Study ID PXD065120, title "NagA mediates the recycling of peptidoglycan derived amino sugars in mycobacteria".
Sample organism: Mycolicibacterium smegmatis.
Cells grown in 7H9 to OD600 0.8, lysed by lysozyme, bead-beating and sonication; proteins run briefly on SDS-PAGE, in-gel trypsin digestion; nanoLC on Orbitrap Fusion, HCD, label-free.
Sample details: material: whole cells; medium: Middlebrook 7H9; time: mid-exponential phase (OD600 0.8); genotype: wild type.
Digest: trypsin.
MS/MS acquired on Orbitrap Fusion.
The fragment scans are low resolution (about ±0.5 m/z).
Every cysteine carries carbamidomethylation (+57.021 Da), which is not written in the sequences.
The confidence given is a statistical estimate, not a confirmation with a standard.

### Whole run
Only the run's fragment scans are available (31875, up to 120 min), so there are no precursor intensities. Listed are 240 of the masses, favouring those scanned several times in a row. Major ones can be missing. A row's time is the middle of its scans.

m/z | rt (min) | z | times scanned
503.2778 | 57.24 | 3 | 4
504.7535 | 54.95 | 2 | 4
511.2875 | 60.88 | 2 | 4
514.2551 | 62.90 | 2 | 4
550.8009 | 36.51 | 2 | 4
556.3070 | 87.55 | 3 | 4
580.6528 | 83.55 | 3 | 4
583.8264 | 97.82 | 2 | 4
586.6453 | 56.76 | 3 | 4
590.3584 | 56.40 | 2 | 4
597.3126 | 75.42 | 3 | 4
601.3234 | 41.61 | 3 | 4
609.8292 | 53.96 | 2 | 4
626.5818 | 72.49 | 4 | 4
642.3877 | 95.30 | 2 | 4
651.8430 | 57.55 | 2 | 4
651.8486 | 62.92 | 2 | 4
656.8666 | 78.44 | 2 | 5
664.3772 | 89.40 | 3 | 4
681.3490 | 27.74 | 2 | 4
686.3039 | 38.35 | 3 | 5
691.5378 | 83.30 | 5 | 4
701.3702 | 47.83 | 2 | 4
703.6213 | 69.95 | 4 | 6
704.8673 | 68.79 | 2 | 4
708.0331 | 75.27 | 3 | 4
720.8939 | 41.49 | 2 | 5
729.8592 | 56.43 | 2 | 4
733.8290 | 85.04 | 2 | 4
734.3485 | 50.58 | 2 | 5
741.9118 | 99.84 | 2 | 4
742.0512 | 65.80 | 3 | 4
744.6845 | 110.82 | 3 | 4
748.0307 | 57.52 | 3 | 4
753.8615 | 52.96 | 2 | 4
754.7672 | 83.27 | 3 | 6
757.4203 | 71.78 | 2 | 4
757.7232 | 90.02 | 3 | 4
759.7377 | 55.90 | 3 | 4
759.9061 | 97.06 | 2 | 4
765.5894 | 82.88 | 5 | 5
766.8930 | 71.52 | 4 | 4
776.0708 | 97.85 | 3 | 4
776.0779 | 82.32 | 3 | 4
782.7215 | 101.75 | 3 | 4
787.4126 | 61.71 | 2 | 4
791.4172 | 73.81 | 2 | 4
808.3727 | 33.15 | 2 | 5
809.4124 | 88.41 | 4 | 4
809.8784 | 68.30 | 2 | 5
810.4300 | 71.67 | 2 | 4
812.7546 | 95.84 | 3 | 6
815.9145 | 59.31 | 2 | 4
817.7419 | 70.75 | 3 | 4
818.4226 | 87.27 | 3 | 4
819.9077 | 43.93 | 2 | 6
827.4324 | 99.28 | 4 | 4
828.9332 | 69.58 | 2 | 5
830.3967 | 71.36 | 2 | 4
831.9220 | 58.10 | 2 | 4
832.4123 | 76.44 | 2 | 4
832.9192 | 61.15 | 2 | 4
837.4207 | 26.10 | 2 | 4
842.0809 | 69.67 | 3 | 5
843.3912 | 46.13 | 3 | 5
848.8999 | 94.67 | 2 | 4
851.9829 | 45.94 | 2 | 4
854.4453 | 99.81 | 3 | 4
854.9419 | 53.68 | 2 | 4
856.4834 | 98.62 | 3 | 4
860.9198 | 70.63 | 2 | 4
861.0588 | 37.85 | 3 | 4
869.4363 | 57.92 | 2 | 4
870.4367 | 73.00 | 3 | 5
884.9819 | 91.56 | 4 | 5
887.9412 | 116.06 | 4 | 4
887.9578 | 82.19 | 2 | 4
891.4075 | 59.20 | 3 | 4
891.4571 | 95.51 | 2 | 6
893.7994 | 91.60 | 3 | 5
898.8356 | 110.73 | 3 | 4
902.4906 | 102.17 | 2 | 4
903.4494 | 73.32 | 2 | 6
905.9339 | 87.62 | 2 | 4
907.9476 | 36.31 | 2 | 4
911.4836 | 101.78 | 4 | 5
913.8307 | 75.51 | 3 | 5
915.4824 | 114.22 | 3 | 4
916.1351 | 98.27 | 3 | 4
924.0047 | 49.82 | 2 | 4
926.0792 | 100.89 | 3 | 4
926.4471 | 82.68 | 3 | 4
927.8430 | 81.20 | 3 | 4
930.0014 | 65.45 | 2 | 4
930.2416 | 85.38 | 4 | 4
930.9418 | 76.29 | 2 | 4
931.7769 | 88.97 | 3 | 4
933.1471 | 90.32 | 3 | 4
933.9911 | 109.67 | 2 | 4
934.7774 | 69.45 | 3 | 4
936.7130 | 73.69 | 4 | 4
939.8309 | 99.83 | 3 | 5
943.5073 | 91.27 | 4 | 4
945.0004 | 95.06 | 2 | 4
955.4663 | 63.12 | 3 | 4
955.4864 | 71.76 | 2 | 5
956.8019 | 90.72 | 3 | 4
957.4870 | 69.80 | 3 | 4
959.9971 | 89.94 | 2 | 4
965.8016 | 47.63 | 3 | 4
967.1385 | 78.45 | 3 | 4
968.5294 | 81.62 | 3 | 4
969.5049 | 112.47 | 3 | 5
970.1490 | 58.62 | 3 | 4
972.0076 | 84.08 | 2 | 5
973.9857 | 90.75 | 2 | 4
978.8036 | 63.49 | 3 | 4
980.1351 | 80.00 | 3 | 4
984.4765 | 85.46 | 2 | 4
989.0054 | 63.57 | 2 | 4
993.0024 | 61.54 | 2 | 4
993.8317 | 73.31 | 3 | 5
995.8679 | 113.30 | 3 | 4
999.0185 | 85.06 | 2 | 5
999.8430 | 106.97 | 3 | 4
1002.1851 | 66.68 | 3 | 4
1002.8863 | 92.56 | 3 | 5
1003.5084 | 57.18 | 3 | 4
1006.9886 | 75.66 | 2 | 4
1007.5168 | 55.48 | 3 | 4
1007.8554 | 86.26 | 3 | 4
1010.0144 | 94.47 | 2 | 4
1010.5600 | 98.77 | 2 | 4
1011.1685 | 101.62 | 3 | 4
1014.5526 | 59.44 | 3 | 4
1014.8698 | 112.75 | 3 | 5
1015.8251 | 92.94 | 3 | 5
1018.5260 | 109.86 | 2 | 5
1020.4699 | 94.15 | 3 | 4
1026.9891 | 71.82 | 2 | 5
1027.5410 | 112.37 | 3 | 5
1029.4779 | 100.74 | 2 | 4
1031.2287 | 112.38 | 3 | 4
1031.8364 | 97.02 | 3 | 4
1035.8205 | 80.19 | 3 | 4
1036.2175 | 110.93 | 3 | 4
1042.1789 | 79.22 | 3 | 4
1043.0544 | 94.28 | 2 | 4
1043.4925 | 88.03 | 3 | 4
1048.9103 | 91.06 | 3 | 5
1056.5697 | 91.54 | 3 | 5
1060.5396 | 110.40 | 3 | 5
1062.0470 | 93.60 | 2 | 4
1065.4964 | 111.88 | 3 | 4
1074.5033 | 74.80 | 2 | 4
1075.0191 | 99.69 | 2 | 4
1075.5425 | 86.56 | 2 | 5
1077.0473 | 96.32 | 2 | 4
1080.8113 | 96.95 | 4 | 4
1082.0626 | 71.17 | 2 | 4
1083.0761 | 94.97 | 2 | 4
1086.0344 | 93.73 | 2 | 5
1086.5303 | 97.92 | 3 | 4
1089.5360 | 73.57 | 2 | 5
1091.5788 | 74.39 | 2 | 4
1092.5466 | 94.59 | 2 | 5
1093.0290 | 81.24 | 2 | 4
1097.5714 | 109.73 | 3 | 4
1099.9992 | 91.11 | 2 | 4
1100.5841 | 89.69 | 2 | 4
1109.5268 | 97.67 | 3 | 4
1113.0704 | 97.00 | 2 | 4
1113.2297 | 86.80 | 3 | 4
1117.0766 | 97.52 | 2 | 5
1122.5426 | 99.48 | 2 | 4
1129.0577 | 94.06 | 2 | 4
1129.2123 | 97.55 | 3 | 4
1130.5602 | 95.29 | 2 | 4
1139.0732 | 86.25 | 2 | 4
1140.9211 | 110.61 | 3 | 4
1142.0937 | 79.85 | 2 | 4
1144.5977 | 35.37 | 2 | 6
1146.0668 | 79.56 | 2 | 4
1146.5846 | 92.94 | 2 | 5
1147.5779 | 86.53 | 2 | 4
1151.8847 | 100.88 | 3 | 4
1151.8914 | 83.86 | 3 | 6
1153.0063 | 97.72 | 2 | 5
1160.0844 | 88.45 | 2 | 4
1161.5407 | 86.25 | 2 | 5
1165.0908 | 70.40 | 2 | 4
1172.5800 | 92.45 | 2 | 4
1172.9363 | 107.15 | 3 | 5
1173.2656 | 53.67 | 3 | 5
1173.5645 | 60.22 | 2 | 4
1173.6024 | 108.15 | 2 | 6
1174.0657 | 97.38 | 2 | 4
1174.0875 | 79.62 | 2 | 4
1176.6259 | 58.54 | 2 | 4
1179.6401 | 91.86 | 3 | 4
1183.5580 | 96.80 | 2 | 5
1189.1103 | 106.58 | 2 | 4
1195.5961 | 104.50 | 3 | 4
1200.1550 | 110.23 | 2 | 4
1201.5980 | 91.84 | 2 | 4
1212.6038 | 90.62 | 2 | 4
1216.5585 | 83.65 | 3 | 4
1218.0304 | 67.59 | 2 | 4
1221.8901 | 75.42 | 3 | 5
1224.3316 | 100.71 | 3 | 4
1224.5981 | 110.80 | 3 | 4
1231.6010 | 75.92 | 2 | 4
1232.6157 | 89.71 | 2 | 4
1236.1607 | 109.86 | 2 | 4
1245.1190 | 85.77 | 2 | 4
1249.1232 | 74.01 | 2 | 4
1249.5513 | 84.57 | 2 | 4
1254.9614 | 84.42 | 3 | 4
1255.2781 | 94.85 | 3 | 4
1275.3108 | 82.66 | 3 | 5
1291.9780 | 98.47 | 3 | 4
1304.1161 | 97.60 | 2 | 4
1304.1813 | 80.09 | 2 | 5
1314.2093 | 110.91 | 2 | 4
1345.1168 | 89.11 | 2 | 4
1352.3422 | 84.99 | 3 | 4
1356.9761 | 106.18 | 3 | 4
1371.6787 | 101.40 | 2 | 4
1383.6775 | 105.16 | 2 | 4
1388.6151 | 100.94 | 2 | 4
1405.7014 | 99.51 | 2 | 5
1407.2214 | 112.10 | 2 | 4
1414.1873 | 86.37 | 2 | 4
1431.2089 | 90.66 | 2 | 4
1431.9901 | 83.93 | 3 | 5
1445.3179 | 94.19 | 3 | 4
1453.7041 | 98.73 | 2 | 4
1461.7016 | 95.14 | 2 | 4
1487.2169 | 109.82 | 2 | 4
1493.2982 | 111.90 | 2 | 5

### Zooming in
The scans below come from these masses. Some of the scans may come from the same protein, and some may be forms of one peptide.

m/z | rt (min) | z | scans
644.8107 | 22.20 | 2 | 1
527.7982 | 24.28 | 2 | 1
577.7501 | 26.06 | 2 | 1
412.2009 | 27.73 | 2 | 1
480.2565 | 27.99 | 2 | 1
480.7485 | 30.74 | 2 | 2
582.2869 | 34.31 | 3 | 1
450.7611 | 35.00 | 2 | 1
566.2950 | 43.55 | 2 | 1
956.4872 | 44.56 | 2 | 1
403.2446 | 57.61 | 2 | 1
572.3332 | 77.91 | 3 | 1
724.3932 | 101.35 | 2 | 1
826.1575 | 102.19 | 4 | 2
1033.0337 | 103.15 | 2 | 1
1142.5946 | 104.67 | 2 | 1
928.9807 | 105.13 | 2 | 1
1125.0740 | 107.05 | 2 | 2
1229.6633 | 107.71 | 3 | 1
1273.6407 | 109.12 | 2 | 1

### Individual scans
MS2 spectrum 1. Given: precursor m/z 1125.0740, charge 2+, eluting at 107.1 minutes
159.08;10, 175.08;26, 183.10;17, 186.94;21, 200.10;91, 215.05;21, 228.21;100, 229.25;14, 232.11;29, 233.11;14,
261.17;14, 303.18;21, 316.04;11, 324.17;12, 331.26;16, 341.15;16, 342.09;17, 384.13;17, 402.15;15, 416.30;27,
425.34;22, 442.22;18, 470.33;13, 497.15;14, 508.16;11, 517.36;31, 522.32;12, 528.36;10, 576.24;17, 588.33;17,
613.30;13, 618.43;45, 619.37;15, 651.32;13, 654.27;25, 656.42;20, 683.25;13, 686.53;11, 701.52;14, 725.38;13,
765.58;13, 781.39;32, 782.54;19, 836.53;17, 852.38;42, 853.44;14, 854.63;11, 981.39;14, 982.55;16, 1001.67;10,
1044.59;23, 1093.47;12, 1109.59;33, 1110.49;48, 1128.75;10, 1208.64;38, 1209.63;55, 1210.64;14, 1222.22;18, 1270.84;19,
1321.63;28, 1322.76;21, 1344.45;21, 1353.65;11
Top candidate: NIITNDAGEIVQEAYTTLAGR (0.99)
Protein: UPF0336 protein MSMEG_1340 (MSMEG_1340, A0QS40)
Peak identities: 175.08: y1, 232.11: y2, 303.18: y3, 416.30: y4, 517.36: y5, 618.43: y6, 781.39: y7, 852.38: y8, 981.39: y9, 1109.59: y10, 1208.64: y11, 1321.63: y12, 228.21: b2, 341.15: b3, 442.22: b4, 324.17: b3-NH3, 425.34: b4-NH3, 654.27: b6-NH3, 725.38: b7-NH3, 200.10: a2, 528.36: a5, 619.37: y6 isotope, 782.54: y7 isotope, 853.44: y8 isotope, 1322.76: y12 isotope

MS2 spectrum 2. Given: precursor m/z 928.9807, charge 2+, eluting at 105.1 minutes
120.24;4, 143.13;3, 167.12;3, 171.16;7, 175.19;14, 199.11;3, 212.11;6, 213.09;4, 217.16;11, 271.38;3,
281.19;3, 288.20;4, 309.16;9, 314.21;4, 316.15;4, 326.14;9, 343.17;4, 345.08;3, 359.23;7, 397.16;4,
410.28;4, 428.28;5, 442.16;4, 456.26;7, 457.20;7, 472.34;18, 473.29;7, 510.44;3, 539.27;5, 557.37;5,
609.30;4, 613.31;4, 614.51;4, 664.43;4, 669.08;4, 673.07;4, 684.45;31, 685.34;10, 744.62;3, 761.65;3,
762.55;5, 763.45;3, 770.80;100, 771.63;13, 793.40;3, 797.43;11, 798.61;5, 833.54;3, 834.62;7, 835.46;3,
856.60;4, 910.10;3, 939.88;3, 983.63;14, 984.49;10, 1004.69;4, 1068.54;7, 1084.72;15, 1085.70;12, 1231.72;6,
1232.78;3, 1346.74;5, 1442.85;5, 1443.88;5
Top candidate: SETPPNFTWLPDLALR (0.99)
Protein: Probable allantoicase (alc, I7FL39)
Peak identities: 175.19: y1, 288.20: y2, 359.23: y3, 472.34: y4, 684.45: y6, 797.43: y7, 983.63: y8, 1084.72: y9, 1231.72: y10, 1442.85: y12, 770.80: y13²⁺, 217.16: b2, 199.11: b2-H2O, 397.16: b4-H2O, 609.30: b6-NH3, 120.24: immonium F, 473.29: y4 isotope, 685.34: y6 isotope, 798.61: y7 isotope, 984.49: y8 isotope, 1085.70: y9 isotope, 1232.78: y10 isotope, 1443.88: y12 isotope

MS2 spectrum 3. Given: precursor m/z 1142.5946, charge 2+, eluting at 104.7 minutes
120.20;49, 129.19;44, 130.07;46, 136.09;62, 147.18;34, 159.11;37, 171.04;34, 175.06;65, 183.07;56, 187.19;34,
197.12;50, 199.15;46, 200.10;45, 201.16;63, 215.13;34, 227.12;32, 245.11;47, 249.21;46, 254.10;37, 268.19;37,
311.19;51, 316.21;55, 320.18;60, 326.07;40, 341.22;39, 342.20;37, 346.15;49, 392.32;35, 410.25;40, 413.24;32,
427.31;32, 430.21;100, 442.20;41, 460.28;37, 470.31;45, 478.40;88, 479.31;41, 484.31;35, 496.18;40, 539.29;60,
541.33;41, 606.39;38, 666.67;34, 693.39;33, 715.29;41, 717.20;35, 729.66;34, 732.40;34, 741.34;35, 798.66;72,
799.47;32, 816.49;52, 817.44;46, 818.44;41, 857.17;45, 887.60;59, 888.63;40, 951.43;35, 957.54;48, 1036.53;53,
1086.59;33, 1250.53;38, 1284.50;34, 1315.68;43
Top candidate: EAQVEIVEALQEFPSALPASR (0.90)
Protein: tRNA-2-methylthio-N(6)-dimethylallyladenosine synthase (miaB, A0QVX5)
Peak identities: 175.06: y1, 430.21: y4, 798.66: y8, 1315.68: y12, 201.16: b2, 183.07: b2-H2O, 311.19: b3-H2O, 410.25: b4-H2O, 539.29: b5-H2O, 120.20: immonium F, 799.47: y8 isotope

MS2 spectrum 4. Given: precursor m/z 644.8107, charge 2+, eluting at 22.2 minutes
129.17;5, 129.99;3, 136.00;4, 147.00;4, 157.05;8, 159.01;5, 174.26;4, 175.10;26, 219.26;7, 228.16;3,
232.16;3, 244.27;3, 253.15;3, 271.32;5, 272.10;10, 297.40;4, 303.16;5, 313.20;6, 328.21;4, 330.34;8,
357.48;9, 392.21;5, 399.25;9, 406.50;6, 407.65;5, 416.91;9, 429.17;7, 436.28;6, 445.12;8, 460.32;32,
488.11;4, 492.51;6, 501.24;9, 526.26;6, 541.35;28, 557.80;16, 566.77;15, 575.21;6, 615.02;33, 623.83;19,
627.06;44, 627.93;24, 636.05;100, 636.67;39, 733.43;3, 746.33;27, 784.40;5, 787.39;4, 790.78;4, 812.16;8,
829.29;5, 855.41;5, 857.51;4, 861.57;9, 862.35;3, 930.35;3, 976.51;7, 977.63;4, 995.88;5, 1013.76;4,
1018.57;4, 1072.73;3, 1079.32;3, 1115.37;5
Top candidate: RRDDGNDWVR (0.99)
Protein: Probable allantoicase (alc, I7FL39)
Peak identities: 175.10: y1, 460.32: y3, 575.21: y4, 746.33: y6, 861.57: y7, 976.51: y8, 566.77: y9²⁺, 313.20: b2, 829.29: b7, 157.05: y1-H2O, 526.26: b4-NH3, 129.17: a1, 557.80: b9²⁺ or y9-H2O²⁺, 636.05: p-H2O²⁺, 636.67: p-NH3²⁺, 159.01: immonium W, 977.63: y8 isotope

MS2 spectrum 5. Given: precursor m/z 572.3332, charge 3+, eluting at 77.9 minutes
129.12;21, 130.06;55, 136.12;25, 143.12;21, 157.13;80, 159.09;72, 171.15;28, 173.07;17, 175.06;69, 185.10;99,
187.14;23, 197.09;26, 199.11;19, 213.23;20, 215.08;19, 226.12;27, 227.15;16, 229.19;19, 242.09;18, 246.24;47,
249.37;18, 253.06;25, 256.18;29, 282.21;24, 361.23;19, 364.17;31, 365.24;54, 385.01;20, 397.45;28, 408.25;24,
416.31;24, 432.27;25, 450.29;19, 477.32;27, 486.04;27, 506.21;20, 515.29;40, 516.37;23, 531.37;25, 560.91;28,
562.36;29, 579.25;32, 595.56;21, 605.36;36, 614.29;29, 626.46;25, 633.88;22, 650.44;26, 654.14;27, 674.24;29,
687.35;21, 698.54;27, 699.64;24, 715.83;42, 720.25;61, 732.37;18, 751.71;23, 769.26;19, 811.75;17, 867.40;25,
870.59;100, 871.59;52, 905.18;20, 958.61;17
Top candidate: ALALPEHIPVITVDAR (0.99)
Protein: ATP/GTP-binding protein (MSMEG_1640, A0QSX9)
Peak identities: 175.06: y1, 246.24: y2, 361.23: y3, 870.59: y8, 560.91: y10²⁺, 185.10: b2, 256.18: b3, 732.37: b7, 157.13: a2 or y1-H2O, 674.24: y6 or y12²⁺, 871.59: y8 isotope

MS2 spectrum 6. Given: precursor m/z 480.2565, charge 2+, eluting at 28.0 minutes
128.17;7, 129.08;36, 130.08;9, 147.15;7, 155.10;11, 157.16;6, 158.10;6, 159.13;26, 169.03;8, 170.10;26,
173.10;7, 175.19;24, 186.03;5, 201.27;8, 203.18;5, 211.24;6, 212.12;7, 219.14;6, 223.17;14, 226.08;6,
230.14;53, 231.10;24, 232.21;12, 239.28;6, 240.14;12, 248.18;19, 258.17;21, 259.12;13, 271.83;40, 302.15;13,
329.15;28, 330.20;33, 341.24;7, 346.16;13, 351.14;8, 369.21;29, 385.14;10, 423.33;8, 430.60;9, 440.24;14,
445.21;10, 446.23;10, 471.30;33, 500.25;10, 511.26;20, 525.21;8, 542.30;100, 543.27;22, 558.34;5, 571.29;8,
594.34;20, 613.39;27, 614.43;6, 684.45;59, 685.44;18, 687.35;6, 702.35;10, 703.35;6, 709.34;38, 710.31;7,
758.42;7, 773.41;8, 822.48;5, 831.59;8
Top candidate: QFAAPVNGR (0.99)
Protein: Alanine--tRNA ligase (alaS, A0QWQ4)
Peak identities: 175.19: y1, 346.16: y3, 445.21: y4, 223.17: y4²⁺, 542.30: y5, 271.83: y5²⁺, 613.39: y6, 684.45: y7, 831.59: y8, 157.16: y1-H2O, 258.17: b2-H2O, 330.20: b3-NH3, 248.18: a2, 329.15: b3-H2O or y3-NH3, 471.30: p-H2O²⁺, 543.27: y5 isotope, 685.44: y7 isotope

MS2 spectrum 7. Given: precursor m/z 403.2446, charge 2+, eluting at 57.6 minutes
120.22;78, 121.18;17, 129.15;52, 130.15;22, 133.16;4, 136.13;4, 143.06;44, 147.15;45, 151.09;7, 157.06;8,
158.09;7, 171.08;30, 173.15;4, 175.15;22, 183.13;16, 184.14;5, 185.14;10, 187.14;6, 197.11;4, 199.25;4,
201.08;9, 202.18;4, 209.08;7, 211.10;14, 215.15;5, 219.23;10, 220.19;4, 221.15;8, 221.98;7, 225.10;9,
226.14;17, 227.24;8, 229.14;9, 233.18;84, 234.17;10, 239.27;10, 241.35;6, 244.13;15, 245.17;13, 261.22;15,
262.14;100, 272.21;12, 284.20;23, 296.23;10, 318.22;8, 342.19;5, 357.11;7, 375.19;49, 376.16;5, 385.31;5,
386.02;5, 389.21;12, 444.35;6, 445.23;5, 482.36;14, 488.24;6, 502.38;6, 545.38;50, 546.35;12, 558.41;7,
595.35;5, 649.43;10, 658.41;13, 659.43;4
Top candidate: FLGIIDK (0.99)
Protein: tRNA-2-methylthio-N(6)-dimethylallyladenosine synthase (miaB, A0QVX5)
Peak identities: 147.15: y1, 262.14: y2, 375.19: y3, 488.24: y4, 545.38: y5, 658.41: y6, 261.22: b2, 318.22: b3, 659.43: b6, 129.15: y1-H2O, 233.18: a2, 244.13: y2-H2O or b2-NH3, 376.16: y3 isotope, 546.35: y5 isotope

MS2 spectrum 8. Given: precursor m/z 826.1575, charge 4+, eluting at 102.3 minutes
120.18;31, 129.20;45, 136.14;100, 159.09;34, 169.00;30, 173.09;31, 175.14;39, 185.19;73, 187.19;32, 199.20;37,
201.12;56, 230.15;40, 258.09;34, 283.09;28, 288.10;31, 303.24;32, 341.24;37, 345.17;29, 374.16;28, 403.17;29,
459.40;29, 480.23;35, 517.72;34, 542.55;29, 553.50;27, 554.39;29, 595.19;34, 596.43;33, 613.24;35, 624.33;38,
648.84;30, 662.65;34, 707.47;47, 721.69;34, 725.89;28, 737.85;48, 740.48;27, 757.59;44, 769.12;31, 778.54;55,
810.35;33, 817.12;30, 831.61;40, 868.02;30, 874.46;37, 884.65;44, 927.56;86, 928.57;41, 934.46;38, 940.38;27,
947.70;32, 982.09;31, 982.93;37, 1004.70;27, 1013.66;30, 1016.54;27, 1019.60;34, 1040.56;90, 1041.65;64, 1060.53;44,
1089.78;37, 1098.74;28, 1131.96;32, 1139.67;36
Top candidate: GSLNDHLFQAGTEALSEQYTVLTSDLHAQR (0.90)
Protein: NAD(P)H dehydrogenase (Quinone) (MSMEI_0277, I7FCX0)
Peak identities: 175.14: y1, 303.24: y2, 374.16: y3, 927.56: y8, 1040.56: y9, 1139.67: y10, 874.46: y15²⁺, 740.48: y20³⁺, 542.55: b10²⁺, 230.15: a3, 624.33: b6 or y5, 721.69: y19³⁺ or b14²⁺, 120.18: immonium F, 136.14: immonium Y, 928.57: y8 isotope, 1041.65: y9 isotope

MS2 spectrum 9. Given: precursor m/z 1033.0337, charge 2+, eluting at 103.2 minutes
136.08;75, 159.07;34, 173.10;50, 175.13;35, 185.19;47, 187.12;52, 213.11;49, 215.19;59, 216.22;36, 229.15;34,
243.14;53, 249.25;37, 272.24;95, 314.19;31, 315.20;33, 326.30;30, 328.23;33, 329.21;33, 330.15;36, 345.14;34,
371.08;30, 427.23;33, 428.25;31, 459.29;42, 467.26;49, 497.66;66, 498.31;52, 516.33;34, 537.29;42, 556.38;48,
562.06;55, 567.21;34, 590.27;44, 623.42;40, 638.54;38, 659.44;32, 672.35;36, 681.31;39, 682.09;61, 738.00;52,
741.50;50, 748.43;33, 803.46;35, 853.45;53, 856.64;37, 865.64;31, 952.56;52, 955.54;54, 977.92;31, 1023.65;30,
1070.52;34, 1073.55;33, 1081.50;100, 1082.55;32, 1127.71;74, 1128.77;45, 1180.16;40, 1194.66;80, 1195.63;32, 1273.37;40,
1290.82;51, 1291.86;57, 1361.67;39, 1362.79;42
Top candidate: VLTNEFAYGDVDSVLGIPR (0.99)
Protein: NAD(P)H dehydrogenase (Quinone) (MSMEI_0277, I7FCX0)
Peak identities: 175.13: y1, 272.24: y2, 741.50: y7, 856.64: y8, 955.54: y9, 1070.52: y10, 1127.71: y11, 1290.82: y12, 1361.67: y13, 213.11: b2, 314.19: b3, 185.19: a2, 136.08: immonium Y, 1128.77: y11 isotope, 1362.79: y13 isotope

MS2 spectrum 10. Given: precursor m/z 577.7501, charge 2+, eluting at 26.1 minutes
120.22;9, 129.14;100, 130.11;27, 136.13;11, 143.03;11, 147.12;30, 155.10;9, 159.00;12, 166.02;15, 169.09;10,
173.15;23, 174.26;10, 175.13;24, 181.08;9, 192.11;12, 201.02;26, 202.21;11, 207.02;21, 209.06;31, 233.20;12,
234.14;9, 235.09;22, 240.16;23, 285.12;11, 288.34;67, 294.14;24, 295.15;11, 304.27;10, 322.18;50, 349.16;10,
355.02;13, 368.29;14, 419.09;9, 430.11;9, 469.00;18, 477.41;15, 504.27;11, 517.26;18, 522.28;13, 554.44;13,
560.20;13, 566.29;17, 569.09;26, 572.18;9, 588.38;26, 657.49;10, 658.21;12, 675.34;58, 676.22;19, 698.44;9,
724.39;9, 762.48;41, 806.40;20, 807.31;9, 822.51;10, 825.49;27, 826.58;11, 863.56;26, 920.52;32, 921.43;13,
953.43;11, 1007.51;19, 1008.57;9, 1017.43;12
Top candidate: M[+15.9949]SGGMSANDLR (0.99)
Protein: Alanine--tRNA ligase (alaS, A0QWQ4)
Peak identities: 175.13: y1, 288.34: y2, 517.26: y4, 588.38: y5, 675.34: y6, 806.40: y7, 863.56: y8, 920.52: y9, 1007.51: y10, 504.27: y10²⁺, 235.09: b2, 349.16: b4, 207.02: a2, 676.22: y6 isotope, 807.31: y7 isotope, 921.43: y9 isotope, 1008.57: y10 isotope

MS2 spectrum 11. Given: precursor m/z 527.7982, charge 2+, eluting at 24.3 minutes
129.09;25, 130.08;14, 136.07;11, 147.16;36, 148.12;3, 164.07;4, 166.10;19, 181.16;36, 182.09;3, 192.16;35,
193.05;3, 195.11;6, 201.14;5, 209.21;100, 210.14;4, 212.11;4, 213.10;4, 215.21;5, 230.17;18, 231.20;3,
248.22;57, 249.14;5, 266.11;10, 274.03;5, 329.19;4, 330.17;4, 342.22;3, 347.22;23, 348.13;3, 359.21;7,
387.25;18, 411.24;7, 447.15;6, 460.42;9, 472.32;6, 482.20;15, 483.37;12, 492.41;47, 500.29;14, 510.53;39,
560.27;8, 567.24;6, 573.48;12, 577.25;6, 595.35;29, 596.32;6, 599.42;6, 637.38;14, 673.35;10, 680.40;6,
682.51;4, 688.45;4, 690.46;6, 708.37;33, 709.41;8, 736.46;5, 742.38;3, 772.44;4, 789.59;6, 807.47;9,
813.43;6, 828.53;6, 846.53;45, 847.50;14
Top candidate: AHGTDIIVTK (0.99)
Protein: UPF0336 protein MSMEG_1340 (MSMEG_1340, A0QS40)
Peak identities: 147.16: y1, 248.22: y2, 347.22: y3, 460.42: y4, 573.48: y5, 688.45: y6, 846.53: y8, 492.41: y9²⁺, 209.21: b2, 266.11: b3, 482.20: b5, 595.35: b6, 708.37: b7, 807.47: b8, 129.09: y1-H2O, 230.17: y2-H2O, 329.19: y3-H2O, 330.17: y3-NH3, 772.44: y7-NH3, 828.53: y8-H2O, 577.25: b6-H2O, 690.46: b7-H2O, 181.16: a2, 680.40: a7, 596.32: b6 isotope, 709.41: b7 isotope, 847.50: y8 isotope

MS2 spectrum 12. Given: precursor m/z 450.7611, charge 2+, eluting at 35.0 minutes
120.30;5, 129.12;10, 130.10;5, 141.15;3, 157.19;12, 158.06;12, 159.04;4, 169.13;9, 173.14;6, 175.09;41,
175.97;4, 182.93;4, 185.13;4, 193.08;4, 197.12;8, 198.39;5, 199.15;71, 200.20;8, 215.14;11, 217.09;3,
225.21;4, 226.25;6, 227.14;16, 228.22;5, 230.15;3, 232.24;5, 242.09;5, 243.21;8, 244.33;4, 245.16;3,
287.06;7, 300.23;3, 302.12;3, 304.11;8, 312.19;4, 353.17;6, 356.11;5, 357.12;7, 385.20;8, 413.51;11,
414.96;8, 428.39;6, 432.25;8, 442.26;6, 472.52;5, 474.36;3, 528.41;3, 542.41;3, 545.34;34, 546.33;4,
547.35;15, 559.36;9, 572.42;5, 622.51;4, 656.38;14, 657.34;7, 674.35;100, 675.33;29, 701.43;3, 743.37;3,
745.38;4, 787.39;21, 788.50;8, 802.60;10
Top candidate: LIELQER (0.99)
Protein: tRNA-2-methylthio-N(6)-dimethylallyladenosine synthase (miaB, A0QVX5)
Peak identities: 175.09: y1, 304.11: y2, 432.25: y3, 545.34: y4, 674.35: y5, 787.39: y6, 227.14: b2, 356.11: b3, 287.06: y2-NH3, 656.38: y5-H2O, 385.20: y6-H2O²⁺, 199.15: a2, 546.33: y4 isotope, 675.33: y5 isotope, 788.50: y6 isotope

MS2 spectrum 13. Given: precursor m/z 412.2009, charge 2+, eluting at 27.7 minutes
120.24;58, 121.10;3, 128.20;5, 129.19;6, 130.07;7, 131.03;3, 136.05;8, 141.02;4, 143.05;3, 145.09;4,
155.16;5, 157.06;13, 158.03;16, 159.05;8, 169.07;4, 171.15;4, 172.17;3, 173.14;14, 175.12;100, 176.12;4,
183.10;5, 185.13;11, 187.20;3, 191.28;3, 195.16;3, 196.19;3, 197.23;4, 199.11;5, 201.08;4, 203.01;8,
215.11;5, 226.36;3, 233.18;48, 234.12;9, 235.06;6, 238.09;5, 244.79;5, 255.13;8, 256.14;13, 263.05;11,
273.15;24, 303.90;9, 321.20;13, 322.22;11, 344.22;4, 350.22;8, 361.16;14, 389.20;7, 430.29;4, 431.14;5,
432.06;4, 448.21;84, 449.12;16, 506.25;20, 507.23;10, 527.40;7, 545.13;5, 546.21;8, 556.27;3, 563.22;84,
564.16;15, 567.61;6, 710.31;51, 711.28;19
Top candidate: LFDSADR (0.90)
Peak identities: 175.12: y1, 361.16: y3, 448.21: y4, 563.22: y5, 710.31: y6, 157.06: y1-H2O, 158.03: y1-NH3, 344.22: y3-NH3, 430.29: y4-H2O, 431.14: y4-NH3, 545.13: y5-H2O, 546.21: y5-NH3, 233.18: a2, 506.25: a5, 273.15: y2-NH3 or y5-H2O²⁺, 120.24: immonium F, 449.12: y4 isotope, 564.16: y5 isotope, 711.28: y6 isotope

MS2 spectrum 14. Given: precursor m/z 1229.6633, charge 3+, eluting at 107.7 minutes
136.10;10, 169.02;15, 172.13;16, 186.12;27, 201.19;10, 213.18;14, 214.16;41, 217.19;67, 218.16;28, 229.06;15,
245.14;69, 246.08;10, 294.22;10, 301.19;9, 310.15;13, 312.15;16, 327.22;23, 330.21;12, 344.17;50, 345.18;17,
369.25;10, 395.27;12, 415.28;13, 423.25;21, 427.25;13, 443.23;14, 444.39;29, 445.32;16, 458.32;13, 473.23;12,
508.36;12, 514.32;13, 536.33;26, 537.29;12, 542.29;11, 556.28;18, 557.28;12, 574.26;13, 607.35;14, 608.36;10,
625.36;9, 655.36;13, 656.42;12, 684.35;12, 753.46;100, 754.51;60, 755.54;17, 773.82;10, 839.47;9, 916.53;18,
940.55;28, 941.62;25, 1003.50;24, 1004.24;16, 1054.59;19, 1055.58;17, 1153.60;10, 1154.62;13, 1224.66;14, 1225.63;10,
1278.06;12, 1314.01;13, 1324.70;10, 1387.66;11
Top candidate: GKLGSEPAVVALIAEGENDAVPFVVAVNPAAQDLGLR (0.90)
Protein: Alanine--tRNA ligase (alaS, A0QWQ4)
Peak identities: 458.32: y4, 940.55: y9, 1054.59: y10, 1153.60: y11, 1224.66: y12, 186.12: b2, 443.23: b5, 839.47: b9, 327.22: y3-H2O, 556.28: y5-NH3, 684.35: y6-NH3, 169.02: b2-NH3, 415.28: a5, 1225.63: y12 isotope

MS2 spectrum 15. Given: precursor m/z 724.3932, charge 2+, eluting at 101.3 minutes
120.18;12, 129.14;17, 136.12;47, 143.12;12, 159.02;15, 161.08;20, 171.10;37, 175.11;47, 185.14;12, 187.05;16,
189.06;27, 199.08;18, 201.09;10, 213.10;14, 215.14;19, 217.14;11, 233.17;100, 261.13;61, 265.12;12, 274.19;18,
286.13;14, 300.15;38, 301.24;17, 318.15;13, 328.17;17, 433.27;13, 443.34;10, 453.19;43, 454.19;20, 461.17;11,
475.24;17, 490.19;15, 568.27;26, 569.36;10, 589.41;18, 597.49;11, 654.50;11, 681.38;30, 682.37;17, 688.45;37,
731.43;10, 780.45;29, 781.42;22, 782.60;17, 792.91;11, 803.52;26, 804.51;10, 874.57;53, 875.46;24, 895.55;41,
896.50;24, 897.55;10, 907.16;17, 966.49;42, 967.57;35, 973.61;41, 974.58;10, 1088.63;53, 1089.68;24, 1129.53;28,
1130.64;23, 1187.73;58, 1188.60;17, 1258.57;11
Top candidate: FLVDVADVVSEVR (0.99)
Protein: Probable allantoicase (alc, I7FL39)
Peak identities: 175.11: y1, 274.19: y2, 490.19: y4, 589.41: y5, 688.45: y6, 803.52: y7, 874.57: y8, 973.61: y9, 1088.63: y10, 1187.73: y11, 261.13: b2, 475.24: b4, 233.17: a2, 804.51: y7 isotope, 875.46: y8 isotope, 974.58: y9 isotope, 1089.68: y10 isotope, 1188.60: y11 isotope

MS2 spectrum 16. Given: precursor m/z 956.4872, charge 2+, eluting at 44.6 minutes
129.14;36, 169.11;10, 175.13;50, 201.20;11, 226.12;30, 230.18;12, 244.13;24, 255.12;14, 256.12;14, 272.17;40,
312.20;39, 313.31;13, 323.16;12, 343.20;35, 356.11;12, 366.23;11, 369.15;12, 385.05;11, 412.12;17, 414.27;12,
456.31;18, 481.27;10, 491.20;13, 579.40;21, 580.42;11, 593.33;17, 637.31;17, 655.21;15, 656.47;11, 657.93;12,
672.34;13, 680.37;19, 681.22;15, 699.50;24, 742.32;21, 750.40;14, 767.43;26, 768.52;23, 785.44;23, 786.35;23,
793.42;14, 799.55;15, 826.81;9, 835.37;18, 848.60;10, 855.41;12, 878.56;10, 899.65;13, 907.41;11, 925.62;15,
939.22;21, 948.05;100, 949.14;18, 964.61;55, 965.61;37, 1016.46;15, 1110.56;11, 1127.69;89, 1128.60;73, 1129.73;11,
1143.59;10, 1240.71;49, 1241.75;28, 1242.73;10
Top candidate: ENADNKLYGNLSHLAPR (0.99)
Protein: tRNA-2-methylthio-N(6)-dimethylallyladenosine synthase (miaB, A0QVX5)
Peak identities: 175.13: y1, 272.17: y2, 343.20: y3, 456.31: y4, 593.33: y5, 680.37: y6, 793.42: y7, 907.41: y8, 964.61: y9, 1127.69: y10, 1240.71: y11, 799.55: y14²⁺, 244.13: b2, 672.34: b6, 785.44: b7, 255.12: y2-NH3, 1110.56: y10-NH3, 226.12: b2-H2O, 412.12: b4-H2O, 655.21: b6-NH3, 767.43: b7-H2O, 965.61: y9 isotope, 1128.60: y10 isotope, 1241.75: y11 isotope

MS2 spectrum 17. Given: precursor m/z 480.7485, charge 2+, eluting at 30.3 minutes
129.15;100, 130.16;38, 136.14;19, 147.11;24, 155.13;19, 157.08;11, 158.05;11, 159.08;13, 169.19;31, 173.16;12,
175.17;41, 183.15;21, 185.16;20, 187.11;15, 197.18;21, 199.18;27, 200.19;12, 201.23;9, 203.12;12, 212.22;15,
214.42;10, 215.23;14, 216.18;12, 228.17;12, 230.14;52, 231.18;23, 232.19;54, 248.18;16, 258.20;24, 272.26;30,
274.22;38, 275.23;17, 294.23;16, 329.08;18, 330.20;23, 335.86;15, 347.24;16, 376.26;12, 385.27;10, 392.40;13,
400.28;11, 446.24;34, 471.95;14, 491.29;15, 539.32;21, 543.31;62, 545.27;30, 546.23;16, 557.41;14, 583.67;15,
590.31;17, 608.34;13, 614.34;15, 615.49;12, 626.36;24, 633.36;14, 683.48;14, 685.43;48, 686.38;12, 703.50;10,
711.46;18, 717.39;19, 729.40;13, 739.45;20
Top candidate: QFAAPVN[+0.9840]GR (0.95)
Protein: Alanine--tRNA ligase (alaS, A0QWQ4)
Peak identities: 175.17: y1, 232.19: y2, 446.24: y4, 543.31: y5, 685.43: y7, 729.40: b7, 258.20: b2-H2O, 400.28: b4-H2O, 248.18: a2, 330.20: b3-NH3 or y3-NH3, 347.24: y3 or b3, 614.34: y6 or b6, 471.95: p-H2O²⁺, 686.38: y7 isotope

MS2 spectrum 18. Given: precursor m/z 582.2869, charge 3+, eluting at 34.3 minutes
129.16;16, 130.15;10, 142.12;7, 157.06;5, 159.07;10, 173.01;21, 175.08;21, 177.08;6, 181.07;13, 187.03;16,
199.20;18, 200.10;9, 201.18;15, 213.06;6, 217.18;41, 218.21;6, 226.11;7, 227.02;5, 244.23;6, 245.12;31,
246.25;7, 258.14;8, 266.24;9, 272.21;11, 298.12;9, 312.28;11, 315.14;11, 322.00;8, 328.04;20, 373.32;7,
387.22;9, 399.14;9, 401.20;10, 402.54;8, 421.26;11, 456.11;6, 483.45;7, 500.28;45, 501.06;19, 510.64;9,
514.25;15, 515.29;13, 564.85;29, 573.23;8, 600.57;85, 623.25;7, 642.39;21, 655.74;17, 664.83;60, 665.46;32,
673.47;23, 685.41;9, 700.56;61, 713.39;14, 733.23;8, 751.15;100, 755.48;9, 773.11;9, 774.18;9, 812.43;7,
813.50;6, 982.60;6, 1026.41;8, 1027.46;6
Top candidate: DETAEAEGLRPAVGSSR (0.99)
Protein: tRNA-2-methylthio-N(6)-dimethylallyladenosine synthase (miaB, A0QVX5)
Peak identities: 175.08: y1, 673.47: y7, 315.14: y9³⁺, 500.28: y10²⁺, 564.85: y11²⁺, 600.57: y12²⁺, 664.83: y13²⁺, 700.56: y14²⁺, 751.15: y15²⁺, 245.12: b2, 402.54: b8²⁺, 157.06: y1-H2O, 812.43: y8-NH3, 982.60: y10-NH3, 399.14: b4-H2O, 217.18: a2

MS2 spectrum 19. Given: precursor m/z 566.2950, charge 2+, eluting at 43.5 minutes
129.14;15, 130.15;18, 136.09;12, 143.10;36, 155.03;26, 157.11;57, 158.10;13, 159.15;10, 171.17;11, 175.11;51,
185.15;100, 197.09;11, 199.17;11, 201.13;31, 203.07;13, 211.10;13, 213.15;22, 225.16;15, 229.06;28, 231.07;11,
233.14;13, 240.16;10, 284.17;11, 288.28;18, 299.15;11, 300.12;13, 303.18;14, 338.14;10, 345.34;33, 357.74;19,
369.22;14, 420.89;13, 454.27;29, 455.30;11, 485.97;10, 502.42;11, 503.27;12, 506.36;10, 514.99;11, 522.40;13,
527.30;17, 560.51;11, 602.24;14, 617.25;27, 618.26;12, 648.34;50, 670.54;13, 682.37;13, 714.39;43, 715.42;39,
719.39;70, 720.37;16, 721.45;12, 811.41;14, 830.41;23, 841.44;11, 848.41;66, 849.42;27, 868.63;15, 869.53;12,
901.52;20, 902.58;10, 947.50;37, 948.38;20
Top candidate: VMADLVAEGAR (0.95)
Protein: DEAD/DEAH box helicase (MSMEI_6002, I7GG60)
Peak identities: 175.11: y1, 303.18: y3, 503.27: y5, 602.24: y6, 715.42: y7, 830.41: y8, 901.52: y9, 231.07: b2, 157.11: y1-H2O, 213.15: b2-H2O, 284.17: b3-H2O, 682.37: b7-H2O, 811.41: b8-H2O, 203.07: a2, 902.58: y9 isotope

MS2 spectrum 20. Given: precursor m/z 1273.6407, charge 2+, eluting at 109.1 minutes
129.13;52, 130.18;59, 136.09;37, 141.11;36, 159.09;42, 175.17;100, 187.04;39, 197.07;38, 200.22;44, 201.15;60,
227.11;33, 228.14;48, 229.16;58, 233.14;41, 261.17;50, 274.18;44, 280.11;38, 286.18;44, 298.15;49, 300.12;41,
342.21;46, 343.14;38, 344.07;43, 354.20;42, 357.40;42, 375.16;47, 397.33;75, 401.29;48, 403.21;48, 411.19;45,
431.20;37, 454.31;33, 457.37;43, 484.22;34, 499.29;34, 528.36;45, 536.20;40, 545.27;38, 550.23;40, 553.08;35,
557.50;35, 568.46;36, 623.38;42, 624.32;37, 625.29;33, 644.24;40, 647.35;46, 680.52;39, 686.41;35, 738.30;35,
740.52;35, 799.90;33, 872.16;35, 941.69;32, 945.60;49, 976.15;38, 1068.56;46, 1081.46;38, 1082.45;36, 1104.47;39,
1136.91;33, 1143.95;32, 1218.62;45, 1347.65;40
Top candidate: FLGIGPMDLAALENGALVLDCSNR (0.90)
Protein: Probable allantoicase (alc, I7FL39)
Peak identities: 175.17: y1, 536.20: y4, 1104.47: y10, 1218.62: y11, 1347.65: y12, 261.17: b2, 431.20: b4, 300.12: b3-H2O, 1068.56: b11-H2O, 233.14: a2

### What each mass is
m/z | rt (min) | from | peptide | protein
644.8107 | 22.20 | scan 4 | RRDDGNDWVR | alc
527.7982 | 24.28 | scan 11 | AHGTDIIVTK | UPF0336 protein MSMEG_1340 (A0QS40)
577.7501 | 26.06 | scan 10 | M[+15.9949]SGGMSANDLR | alaS
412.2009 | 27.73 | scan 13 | LFDSADR | -
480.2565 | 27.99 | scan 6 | QFAAPVNGR | alaS
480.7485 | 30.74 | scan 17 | QFAAPVN[+0.9840]GR | alaS
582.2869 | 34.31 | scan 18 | DETAEAEGLRPAVGSSR | miaB
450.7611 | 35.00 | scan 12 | LIELQER | miaB
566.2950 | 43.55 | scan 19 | VMADLVAEGAR | DEAD/DEAH box helicase (I7GG60)
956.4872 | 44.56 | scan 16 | ENADNKLYGNLSHLAPR | miaB
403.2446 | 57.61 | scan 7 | FLGIIDK | miaB
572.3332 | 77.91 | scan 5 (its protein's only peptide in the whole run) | ALALPEHIPVITVDAR | ATP/GTP-binding protein (A0QSX9) (rests on one peptide)
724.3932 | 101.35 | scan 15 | FLVDVADVVSEVR | alc
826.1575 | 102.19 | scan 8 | GSLNDHLFQAGTEALSEQYTVLTSDLHAQR | NAD(P)H dehydrogenase (Quinone) (I7FCX0)
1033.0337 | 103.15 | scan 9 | VLTNEFAYGDVDSVLGIPR | NAD(P)H dehydrogenase (Quinone) (I7FCX0)
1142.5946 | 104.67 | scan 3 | EAQVEIVEALQEFPSALPASR | miaB
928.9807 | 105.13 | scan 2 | SETPPNFTWLPDLALR | alc
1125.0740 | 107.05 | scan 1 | NIITNDAGEIVQEAYTTLAGR | UPF0336 protein MSMEG_1340 (A0QS40)
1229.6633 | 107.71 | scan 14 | GKLGSEPAVVALIAEGENDAVPFVVAVNPAAQDLGLR | alaS
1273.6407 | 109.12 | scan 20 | FLGIGPMDLAALENGALVLDCSNR | alc

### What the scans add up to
- Scans 1 and 11: 2 peptides of UPF0336 protein MSMEG_1340 (MSMEG_1340, A0QS40). These scans cover residues 115-145 of its 158 residues.
- Scans 2, 4, 15 and 20: 4 peptides of Probable allantoicase (alc, I7FL39). These scans cover residues 2-17, 176-199, 225-234 and 289-301 of its 320 residues.
- Scans 3, 7, 12, 16 and 18: 5 peptides of tRNA-2-methylthio-N(6)-dimethylallyladenosine synthase (miaB, A0QVX5). These scans cover residues 5-21, 72-88, 142-162, 309-315 and 388-394 of its 512 residues.
- Scans 6, 10, 14 and 17: 3 peptides of Alanine--tRNA ligase (alaS, A0QWQ4). These scans cover residues 795-805, 813-849 and 856-864 of its 896 residues.
- Scans 8 and 9: 2 peptides of NAD(P)H dehydrogenase (Quinone) (MSMEI_0277, I7FCX0). These scans cover residues 22-51 and 120-138 of its 264 residues.